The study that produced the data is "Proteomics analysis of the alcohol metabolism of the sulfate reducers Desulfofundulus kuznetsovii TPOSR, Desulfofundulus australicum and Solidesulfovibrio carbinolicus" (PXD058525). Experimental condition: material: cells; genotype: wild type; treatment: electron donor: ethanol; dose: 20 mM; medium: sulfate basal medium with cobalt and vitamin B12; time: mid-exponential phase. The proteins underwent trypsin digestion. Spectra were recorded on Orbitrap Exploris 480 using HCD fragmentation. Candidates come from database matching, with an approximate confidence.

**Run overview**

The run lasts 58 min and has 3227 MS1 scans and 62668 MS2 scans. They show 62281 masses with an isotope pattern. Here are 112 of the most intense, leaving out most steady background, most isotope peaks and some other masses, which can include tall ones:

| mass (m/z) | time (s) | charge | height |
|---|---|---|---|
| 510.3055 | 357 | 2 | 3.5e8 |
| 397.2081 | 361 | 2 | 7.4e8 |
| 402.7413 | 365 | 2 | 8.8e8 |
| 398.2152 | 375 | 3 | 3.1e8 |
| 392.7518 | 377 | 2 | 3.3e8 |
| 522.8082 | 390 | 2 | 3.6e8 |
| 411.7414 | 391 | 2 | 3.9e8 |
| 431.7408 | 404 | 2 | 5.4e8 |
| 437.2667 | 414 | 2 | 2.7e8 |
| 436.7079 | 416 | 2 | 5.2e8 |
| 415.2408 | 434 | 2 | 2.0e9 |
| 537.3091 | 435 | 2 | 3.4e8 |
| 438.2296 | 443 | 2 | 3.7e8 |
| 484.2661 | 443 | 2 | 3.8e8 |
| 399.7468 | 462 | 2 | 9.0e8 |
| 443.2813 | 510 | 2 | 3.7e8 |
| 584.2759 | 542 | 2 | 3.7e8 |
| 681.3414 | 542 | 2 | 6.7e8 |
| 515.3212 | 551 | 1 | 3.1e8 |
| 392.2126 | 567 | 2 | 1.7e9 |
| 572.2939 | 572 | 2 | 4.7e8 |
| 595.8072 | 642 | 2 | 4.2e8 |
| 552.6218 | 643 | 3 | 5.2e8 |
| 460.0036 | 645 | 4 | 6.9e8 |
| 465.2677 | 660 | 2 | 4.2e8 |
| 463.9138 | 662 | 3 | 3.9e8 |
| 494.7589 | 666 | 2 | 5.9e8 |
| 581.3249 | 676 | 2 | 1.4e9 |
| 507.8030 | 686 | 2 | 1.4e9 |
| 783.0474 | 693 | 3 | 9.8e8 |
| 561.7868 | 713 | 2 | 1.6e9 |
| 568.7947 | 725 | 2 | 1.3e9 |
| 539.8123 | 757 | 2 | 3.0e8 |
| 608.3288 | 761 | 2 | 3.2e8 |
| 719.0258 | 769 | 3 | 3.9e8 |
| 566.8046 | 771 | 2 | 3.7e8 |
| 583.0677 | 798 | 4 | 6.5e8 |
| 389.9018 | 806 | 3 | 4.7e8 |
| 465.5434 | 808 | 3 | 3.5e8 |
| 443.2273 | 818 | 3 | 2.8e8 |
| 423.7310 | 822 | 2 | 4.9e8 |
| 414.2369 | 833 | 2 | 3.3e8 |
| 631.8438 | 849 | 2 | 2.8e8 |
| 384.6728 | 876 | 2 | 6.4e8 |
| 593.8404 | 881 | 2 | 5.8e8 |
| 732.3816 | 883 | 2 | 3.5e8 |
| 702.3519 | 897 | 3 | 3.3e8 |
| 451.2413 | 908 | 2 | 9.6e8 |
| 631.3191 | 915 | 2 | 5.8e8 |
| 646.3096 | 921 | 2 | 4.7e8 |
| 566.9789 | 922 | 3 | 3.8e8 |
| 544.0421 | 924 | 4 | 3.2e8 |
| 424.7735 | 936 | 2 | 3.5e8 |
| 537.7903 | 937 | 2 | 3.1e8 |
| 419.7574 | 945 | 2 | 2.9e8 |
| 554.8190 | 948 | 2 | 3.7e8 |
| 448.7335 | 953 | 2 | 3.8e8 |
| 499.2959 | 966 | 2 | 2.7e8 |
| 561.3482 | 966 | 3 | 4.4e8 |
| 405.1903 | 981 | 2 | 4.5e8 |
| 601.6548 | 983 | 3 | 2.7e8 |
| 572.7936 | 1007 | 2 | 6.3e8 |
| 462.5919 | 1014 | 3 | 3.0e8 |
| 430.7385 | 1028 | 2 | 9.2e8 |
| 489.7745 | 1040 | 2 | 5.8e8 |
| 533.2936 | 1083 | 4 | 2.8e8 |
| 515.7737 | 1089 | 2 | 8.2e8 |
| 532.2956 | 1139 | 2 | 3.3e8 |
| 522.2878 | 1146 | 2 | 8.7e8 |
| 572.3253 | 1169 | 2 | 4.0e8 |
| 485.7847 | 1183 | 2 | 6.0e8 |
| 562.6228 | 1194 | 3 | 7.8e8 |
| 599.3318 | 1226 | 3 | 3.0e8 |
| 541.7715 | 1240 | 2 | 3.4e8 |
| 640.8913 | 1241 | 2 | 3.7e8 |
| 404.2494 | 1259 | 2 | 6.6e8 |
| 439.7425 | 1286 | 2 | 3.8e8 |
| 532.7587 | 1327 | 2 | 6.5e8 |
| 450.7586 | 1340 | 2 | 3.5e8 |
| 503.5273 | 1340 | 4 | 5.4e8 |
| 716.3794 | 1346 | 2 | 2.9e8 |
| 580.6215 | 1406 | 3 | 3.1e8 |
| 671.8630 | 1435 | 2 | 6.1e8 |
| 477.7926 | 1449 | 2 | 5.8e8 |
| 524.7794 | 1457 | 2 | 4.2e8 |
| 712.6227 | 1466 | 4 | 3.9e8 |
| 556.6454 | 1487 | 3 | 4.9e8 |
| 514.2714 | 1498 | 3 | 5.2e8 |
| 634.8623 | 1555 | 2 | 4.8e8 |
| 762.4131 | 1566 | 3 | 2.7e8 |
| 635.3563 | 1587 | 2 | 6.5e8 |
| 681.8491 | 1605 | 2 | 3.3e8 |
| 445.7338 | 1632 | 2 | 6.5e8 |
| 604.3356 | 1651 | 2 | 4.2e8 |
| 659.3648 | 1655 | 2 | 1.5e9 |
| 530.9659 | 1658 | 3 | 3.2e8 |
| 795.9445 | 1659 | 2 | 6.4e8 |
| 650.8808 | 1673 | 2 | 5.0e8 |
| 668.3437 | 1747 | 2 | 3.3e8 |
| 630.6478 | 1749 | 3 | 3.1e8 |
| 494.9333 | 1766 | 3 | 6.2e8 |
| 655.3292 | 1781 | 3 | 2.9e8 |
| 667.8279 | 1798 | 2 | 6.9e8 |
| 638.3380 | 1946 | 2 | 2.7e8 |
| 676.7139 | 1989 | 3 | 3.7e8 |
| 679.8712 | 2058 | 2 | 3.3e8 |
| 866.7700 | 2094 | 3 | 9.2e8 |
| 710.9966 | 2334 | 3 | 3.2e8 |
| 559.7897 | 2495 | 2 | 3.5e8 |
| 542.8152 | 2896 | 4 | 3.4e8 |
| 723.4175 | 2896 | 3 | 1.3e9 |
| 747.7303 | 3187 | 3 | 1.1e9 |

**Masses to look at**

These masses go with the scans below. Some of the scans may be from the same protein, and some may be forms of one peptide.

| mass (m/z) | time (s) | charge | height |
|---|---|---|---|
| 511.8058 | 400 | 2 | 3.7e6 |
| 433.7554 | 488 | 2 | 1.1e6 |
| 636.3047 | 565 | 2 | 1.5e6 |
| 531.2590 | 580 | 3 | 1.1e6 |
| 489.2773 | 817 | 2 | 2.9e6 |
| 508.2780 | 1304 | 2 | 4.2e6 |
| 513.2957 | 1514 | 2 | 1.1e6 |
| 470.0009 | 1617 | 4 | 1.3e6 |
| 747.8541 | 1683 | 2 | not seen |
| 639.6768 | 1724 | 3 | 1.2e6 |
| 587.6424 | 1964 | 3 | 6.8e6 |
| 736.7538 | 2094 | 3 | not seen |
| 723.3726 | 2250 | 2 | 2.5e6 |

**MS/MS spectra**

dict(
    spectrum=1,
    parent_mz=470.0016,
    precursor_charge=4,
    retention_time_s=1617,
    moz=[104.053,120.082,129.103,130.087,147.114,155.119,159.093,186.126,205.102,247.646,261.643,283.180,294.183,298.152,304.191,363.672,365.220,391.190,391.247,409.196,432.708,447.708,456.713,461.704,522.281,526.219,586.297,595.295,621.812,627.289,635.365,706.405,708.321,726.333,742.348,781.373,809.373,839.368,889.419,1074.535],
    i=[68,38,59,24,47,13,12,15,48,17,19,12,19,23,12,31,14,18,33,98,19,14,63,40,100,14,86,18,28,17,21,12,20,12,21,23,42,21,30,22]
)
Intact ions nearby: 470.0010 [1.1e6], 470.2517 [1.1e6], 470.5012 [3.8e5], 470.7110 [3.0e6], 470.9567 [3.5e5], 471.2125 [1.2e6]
Ions assigned: y1 at 147.114, y2 at 294.183, y3 at 365.220, y6 at 742.348, y7 at 889.419, y9 at 1074.535, y10++ at 586.297, y11++ at 621.812, b3 at 409.196, b3++ at 205.102, b4 at 522.281, b4++ at 261.643, b5 at 635.365, b6 at 706.405, y1-H2O at 129.103, y1-NH3 at 130.087, b3-H2O at 391.190, GK internal at 186.126, PGK internal at 283.180, imm F at 120.082
Sequences that fit:
- RHDIIAPGKFDFDAFK (prob. 99%)
From: Uncharacterized protein (C3Y92_16185, A0A4P6HNP1, Solidesulfovibrio carbinolicus)

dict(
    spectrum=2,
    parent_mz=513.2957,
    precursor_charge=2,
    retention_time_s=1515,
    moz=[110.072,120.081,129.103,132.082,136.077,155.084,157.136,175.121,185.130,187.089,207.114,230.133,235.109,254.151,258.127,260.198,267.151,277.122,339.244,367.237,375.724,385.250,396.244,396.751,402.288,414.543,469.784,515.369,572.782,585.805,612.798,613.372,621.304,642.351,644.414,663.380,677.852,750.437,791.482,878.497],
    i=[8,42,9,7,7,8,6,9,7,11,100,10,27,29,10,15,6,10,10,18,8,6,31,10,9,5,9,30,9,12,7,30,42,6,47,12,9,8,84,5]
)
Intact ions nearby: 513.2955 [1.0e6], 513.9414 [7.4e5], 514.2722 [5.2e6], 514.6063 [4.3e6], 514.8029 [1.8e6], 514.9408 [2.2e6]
Ions assigned: y3 at 402.288, y4 at 515.369, y5 at 644.414, y6 at 791.482, y6++ at 396.244, y7++ at 469.784, b2 at 235.109, y1-H2O at 129.103, a2 at 207.114, FE internal at 277.122, imm F at 120.081
Sequences that fit:
- SFFELVRK (prob. 99%)
From: Beta sliding clamp (C3Y92_00010, A0A4P6HEX7, Solidesulfovibrio carbinolicus)

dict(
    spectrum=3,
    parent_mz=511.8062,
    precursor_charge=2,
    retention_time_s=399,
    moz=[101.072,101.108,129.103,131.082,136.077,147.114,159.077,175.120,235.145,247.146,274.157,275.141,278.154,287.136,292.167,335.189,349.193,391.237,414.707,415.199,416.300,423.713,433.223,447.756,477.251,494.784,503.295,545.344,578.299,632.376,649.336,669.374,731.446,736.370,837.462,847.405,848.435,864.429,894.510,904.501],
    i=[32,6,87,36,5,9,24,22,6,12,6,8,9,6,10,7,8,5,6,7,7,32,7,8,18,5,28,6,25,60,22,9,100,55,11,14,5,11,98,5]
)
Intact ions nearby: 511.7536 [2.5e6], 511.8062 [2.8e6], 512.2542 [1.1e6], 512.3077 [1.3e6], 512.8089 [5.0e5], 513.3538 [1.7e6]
Ions assigned: y1 at 175.120, y3 at 416.300, y4 at 545.344, y5 at 632.376, y6 at 731.446, y7 at 894.510, y7++ at 447.756, b2 at 292.167, b3 at 391.237, b2-H2O at 274.157, b2-NH3 at 275.141, a1 at 101.108, precursor-NH3++ at 503.295, imm Y at 136.077
Sequences that fit:
- KYVSELKR (prob. 99%)
From: Beta sliding clamp (C3Y92_00010, A0A4P6HEX7, Solidesulfovibrio carbinolicus)
Probably mixed in: SAQSATGAAMK/2 at m/z 511.75, with y1 at 147.114, b2 at 159.077, y2 at 278.154, b3 at 287.136, y3 at 349.193, y5 at 477.251, y6 at 578.299, y7 at 649.336, y8 at 736.370, y9 at 864.429

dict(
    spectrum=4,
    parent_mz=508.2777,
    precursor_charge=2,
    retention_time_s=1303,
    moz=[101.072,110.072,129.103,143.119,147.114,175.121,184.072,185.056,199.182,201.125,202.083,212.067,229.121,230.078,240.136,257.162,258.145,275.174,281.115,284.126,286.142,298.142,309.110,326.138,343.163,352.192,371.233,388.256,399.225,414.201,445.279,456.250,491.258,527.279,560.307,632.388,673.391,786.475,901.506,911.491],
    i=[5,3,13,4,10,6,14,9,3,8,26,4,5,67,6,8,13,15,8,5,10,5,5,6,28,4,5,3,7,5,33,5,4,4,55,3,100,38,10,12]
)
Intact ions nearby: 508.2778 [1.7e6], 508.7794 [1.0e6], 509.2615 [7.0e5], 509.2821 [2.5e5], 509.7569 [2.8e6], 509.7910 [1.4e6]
Ions assigned: y1 at 147.114, y2 at 275.174, y3 at 388.256, y4 at 445.279, y5 at 560.307, y6 at 673.391, y7 at 786.475, y8 at 901.506, b2 at 230.078, b3 at 343.163, b4 at 456.250, y1-H2O at 129.103, y2-H2O at 257.162, y2-NH3 at 258.145, y3-NH3 at 371.233, b2-H2O at 212.067, b3-NH3 at 326.138, a2 at 202.083, DI-CO internal at 201.125, DI internal at 229.121, IDG internal at 286.142, IIDG internal at 399.225, DGLQ internal at 414.201, imm Q at 101.072
Sequences that fit:
- NDIIDGLQK (prob. 99%)
From: Beta sliding clamp (C3Y92_00010, A0A4P6HEX7, Solidesulfovibrio carbinolicus)

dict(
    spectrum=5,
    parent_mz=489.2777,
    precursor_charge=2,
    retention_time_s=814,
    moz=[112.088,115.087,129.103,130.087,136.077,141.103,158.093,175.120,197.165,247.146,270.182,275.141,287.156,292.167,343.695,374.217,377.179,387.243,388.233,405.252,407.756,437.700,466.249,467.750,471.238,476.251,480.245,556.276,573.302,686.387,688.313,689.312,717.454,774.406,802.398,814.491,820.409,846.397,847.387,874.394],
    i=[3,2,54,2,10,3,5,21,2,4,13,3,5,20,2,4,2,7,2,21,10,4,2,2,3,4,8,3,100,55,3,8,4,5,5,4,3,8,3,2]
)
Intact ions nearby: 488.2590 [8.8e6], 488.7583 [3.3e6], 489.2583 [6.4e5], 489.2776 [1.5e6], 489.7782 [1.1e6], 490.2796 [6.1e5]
Ions assigned: y1 at 175.120, y3 at 377.179, y4 at 476.251, y5 at 573.302, y5++ at 287.156, y6 at 686.387, y6++ at 343.695, y7 at 814.491, b2 at 292.167, b3 at 405.252, y1-NH3 at 158.093, y5-NH3 at 556.276, b2-NH3 at 275.141, b3-H2O at 387.243, imm R-NH3 at 112.088, imm Y at 136.077
Sequences that fit:
- YKLPVSDR (prob. 99%)
From: Beta sliding clamp (C3Y92_00010, A0A4P6HEX7, Solidesulfovibrio carbinolicus)

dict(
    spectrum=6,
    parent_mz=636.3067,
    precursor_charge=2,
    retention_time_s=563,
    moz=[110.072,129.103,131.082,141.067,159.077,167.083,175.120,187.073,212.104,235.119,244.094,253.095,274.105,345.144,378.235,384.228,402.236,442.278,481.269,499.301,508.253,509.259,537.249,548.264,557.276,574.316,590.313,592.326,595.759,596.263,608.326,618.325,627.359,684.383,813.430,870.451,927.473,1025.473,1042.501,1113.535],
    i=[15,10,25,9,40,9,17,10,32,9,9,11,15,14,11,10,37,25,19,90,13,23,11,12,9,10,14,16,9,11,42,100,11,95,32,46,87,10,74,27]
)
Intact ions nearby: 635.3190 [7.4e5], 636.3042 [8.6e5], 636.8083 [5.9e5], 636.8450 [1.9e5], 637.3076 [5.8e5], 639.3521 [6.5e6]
Ions assigned: y1 at 175.120, y4 at 442.278, y5 at 499.301, y6 at 627.359, y7 at 684.383, y8 at 813.430, y9 at 870.451, y10 at 927.473, y11 at 1042.501, y12 at 1113.535, y12++ at 557.276, b2 at 159.077, b4 at 345.144, y11-NH3 at 1025.473, y12-H2O++ at 548.264, b2-H2O at 141.067, b3-H2O at 212.104, a2 at 131.082, AD internal at 187.073, ADG internal at 244.094, SAD internal at 274.105
Sequences that fit:
- ASADGGEGQGPGLR (prob. 99%)
From: NADH-quinone oxidoreductase subunit J (C3Y92_12780, A0A4P6HLH4, Solidesulfovibrio carbinolicus)

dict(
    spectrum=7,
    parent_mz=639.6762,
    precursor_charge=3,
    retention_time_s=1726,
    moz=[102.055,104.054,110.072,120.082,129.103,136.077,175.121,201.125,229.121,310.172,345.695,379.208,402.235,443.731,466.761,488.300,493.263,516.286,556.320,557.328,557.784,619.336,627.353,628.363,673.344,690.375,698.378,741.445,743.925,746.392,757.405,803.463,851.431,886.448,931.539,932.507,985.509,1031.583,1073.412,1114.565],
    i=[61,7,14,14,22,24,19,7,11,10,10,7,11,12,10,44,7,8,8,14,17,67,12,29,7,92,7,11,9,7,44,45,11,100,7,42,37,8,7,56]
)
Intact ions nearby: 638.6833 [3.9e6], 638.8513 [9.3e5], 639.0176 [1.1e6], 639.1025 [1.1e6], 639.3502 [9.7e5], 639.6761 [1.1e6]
Ions assigned: y1 at 175.121, y4 at 488.300, y5 at 619.336, y5++ at 310.172, y6 at 690.375, y6++ at 345.695, y7 at 803.463, y7++ at 402.235, y8 at 932.507, y8++ at 466.761, y9 at 1031.583, y9++ at 516.286, b4 at 557.328, b5 at 628.363, b6 at 757.405, b6++ at 379.208, b7 at 886.448, b7++ at 443.731, b8 at 985.509, b8++ at 493.263, b9 at 1114.565, b9++ at 557.784, y6-NH3 at 673.344, EV-CO internal at 201.125, EV internal at 229.121, imm E at 102.055, imm M at 104.054
Sequences that fit:
- RWLTAEEVELAMGQKR (prob. 99%)
From: Beta sliding clamp (C3Y92_00010, A0A4P6HEX7, Solidesulfovibrio carbinolicus)

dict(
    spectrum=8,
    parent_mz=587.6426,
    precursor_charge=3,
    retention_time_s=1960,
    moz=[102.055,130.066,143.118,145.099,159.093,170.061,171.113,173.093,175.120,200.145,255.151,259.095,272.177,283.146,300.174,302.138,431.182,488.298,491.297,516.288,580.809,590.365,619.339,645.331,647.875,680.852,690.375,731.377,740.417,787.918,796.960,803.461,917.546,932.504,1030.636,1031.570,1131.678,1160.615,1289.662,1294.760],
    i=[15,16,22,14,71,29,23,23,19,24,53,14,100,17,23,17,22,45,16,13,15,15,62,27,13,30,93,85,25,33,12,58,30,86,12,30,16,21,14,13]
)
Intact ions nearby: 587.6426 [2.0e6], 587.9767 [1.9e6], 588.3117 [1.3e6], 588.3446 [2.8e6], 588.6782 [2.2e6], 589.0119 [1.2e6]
Against scan 7, this peptide measures about 156.10 Da lighter. Recurring here: that scan's y1, y4, y5, y6, y7, y8, y9 and y9++.
Ions assigned: y1 at 175.120, y4 at 488.298, y5 at 619.339, y6 at 690.375, y7 at 803.461, y8 at 932.504, y9 at 1031.570, y9++ at 516.288, y10 at 1160.615, y10++ at 580.809, y11 at 1289.662, y11++ at 645.331, y12++ at 680.852, y13++ at 731.377, y14++ at 787.918, b2 at 300.174, a2 at 272.177, TA-CO internal at 145.099, TA internal at 173.093, EE internal at 259.095, TAE internal at 302.138, TAEE internal at 431.182, imm E at 102.055, imm W at 159.093
Sequences that fit:
- WLTAEEVELAMGQKR (prob. 99%)
From: Beta sliding clamp (C3Y92_00010, A0A4P6HEX7, Solidesulfovibrio carbinolicus)
Probably mixed in: VALGQYTLLDVVSTKR/3 at m/z 588.35, with b2 at 171.113, y4 at 491.297, y5 at 590.365, y8 at 917.546, y9 at 1030.636, y10 at 1131.678

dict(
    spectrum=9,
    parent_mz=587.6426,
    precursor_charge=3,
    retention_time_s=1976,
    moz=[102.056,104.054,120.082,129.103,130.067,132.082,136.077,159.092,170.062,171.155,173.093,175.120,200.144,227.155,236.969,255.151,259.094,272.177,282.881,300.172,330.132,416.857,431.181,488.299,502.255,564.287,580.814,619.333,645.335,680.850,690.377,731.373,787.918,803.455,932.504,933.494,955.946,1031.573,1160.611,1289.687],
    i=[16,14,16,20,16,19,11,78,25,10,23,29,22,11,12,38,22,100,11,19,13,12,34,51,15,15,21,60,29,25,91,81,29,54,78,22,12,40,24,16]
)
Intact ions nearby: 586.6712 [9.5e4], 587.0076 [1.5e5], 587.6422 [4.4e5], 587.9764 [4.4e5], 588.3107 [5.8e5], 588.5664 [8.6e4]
Same precursor as scan 8 and at about the same time. Recurring here: scan 8's y8, y9, y10, y10++, y11++, y12++, y13++ and y14++.
Ions assigned: y1 at 175.120, y4 at 488.299, y5 at 619.333, y6 at 690.377, y7 at 803.455, y8 at 932.504, y9 at 1031.573, y10 at 1160.611, y10++ at 580.814, y11++ at 645.335, y12++ at 680.850, y13++ at 731.373, y14++ at 787.918, b2 at 300.172, a2 at 272.177, TA internal at 173.093, EE internal at 259.094, AEE internal at 330.132, TAEE internal at 431.181, imm E at 102.056, imm M at 104.054, imm W at 159.092
Sequences that fit:
- WLTAEEVELAMGQKR (prob. 99%)
From: Beta sliding clamp (C3Y92_00010, A0A4P6HEX7, Solidesulfovibrio carbinolicus)

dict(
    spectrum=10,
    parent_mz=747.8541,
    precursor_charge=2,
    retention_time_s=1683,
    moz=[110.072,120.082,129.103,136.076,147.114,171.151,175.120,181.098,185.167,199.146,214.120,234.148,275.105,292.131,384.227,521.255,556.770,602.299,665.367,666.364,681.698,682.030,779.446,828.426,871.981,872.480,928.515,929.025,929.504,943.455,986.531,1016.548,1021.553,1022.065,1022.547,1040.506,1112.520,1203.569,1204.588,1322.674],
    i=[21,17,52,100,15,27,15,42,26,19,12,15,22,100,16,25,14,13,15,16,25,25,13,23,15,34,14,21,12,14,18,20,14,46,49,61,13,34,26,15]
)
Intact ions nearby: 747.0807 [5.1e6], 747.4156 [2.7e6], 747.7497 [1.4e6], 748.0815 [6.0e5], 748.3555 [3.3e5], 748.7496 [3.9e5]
Ions assigned: y1 at 147.114, y2 at 234.148, y6 at 665.367, y7 at 828.426, y8 at 943.455, y9 at 1040.506, y10 at 1203.569, y10++ at 602.299, b2 at 292.131, y1-H2O at 129.103, b2-NH3 at 275.105, imm F at 120.082, imm Y at 136.076
Sequences that fit:
- YQYPDYNAFVSK (prob. 99%)
From: Beta sliding clamp (C3Y92_00010, A0A4P6HEX7, Solidesulfovibrio carbinolicus)

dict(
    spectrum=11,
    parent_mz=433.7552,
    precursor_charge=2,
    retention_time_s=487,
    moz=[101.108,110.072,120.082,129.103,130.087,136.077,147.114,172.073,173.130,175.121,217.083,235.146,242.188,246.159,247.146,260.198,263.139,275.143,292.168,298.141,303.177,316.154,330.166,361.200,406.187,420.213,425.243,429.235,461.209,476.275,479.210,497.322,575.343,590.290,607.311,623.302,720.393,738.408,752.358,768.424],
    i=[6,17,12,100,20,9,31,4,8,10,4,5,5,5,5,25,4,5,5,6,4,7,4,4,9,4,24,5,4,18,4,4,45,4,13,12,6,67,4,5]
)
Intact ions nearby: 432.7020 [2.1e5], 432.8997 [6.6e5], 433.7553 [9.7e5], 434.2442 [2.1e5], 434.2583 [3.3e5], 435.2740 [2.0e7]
Compared with scan 3, this peptide measures about 156.10 Da lighter. The peaks in common include that scan's b2. Moved by the same mass: scan 3's y3 to 260.198 (y2 here), y5 to 476.275 (y4 here), y6 to 575.343 (y5 here), y7 to 738.408 (y6 here).
Ions assigned: y1 at 147.114, y2 at 260.198, y4 at 476.275, y5 at 575.343, y6 at 738.408, b2 at 292.168, b5 at 607.311, b6 at 720.393, y1-H2O at 129.103, y1-NH3 at 130.087, y2-H2O at 242.188, b2-NH3 at 275.143, b5-NH3 at 590.290, a1 at 101.108, precursor-NH3++ at 425.243, SE internal at 217.083, YV-CO internal at 235.146, YV internal at 263.139, VSE-H2O internal at 298.141, VSE internal at 316.154, SEL internal at 330.166, VSEL internal at 429.235, imm Y at 136.077
Sequences that fit:
- KYVSELK (prob. 99%)
From: Beta sliding clamp (C3Y92_00010, A0A4P6HEX7, Solidesulfovibrio carbinolicus)

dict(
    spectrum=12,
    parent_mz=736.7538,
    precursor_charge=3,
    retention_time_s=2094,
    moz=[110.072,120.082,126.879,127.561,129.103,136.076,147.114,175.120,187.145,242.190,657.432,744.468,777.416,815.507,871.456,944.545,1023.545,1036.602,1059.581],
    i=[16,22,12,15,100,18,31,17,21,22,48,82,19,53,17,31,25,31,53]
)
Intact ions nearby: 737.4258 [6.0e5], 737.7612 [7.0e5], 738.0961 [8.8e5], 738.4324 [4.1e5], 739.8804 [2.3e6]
Ions assigned: y1 at 147.114, y3++ at 187.145, y6 at 657.432, y7 at 744.468, y8 at 815.507, y9 at 944.545, y10 at 1059.581, b2 at 242.190, b10 at 1036.602, y1-H2O at 129.103
Sequences that fit:
- KLPPGEISLTLDEASGNLLIK (prob. 90%)
From: Beta sliding clamp (C3Y92_00010, A0A4P6HEX7, Solidesulfovibrio carbinolicus)

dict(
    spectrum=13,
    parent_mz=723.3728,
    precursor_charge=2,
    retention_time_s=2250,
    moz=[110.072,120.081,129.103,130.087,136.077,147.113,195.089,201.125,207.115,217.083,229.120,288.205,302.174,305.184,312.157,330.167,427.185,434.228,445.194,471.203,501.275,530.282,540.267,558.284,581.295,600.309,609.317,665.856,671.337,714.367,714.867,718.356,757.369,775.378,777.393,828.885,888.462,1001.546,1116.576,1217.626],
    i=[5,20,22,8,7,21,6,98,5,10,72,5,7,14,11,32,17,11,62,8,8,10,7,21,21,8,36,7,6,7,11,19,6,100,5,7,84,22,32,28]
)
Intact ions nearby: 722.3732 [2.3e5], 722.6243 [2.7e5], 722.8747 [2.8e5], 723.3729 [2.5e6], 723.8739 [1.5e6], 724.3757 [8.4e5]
Ions assigned: y1 at 147.113, y3 at 305.184, y4 at 434.228, y5 at 581.295, y6 at 718.356, y7 at 775.378, y8 at 888.462, y9 at 1001.546, y9++ at 501.275, y10 at 1116.576, y11 at 1217.626, y11++ at 609.317, y12++ at 665.856, b2 at 229.120, b3 at 330.167, b4 at 445.194, b5 at 558.284, y1-H2O at 129.103, y1-NH3 at 130.087, y7-H2O at 757.369, y11-H2O++ at 600.309, b3-H2O at 312.157, b4-H2O at 427.185, b5-H2O at 540.267, a2 at 201.125, a3 at 302.174, a5 at 530.282, precursor-H2O++ at 714.367, GH internal at 195.089, TD internal at 217.083, GHFE internal at 471.203, imm H at 110.072, imm F at 120.081, precursor-H2O++ isotope at 714.867
Sequences that fit:
- DLTDILGHFESAK (prob. 99%)
From: Beta sliding clamp (C3Y92_00010, A0A4P6HEX7, Solidesulfovibrio carbinolicus)

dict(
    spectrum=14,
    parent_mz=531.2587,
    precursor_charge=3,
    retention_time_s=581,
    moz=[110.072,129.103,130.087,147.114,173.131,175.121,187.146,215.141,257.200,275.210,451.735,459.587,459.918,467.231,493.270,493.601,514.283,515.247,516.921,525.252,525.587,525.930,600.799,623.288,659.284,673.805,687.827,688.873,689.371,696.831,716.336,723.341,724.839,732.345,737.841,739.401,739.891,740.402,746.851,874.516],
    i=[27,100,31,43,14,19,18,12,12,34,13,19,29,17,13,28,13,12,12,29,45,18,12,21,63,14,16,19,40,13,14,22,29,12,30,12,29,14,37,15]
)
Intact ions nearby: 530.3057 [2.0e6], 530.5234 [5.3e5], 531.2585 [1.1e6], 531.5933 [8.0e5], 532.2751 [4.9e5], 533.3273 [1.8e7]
Ions assigned: no assignments
Sequences that fit: unidentified

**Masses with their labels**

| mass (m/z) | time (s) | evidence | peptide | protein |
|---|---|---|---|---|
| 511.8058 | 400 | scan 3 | KYVSELKR | Beta sliding clamp (A0A4P6HEX7) |
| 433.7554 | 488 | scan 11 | KYVSELK | Beta sliding clamp (A0A4P6HEX7) |
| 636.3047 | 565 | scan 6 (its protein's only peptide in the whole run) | ASADGGEGQGPGLR | NADH-quinone oxidoreductase subunit J (A0A4P6HLH4) (rests on one peptide) |
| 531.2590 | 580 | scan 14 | unknown | - |
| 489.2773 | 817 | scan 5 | YKLPVSDR | Beta sliding clamp (A0A4P6HEX7) |
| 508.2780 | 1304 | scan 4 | NDIIDGLQK | Beta sliding clamp (A0A4P6HEX7) |
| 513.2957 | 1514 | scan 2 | SFFELVRK | Beta sliding clamp (A0A4P6HEX7) |
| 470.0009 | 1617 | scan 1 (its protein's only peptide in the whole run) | RHDIIAPGKFDFDAFK | Uncharacterized protein (A0A4P6HNP1) (rests on one peptide) |
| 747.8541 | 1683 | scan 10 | YQYPDYNAFVSK | Beta sliding clamp (A0A4P6HEX7) |
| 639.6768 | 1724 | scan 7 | RWLTAEEVELAMGQKR | Beta sliding clamp (A0A4P6HEX7) |
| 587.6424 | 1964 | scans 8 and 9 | WLTAEEVELAMGQKR | Beta sliding clamp (A0A4P6HEX7) |
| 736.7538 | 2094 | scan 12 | KLPPGEISLTLDEASGNLLIK | Beta sliding clamp (A0A4P6HEX7) |
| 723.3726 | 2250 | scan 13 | DLTDILGHFESAK | Beta sliding clamp (A0A4P6HEX7) |

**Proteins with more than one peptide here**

- Scans 2, 3, 4, 5, 7, 8, 9, 10, 11, 12 and 13: 10 peptides of Beta sliding clamp (C3Y92_00010, A0A4P6HEX7, Solidesulfovibrio carbinolicus). These scans cover residues 8-16, 73-100, 106-113, 203-225, 254-265 and 342-354 of its 397 residues.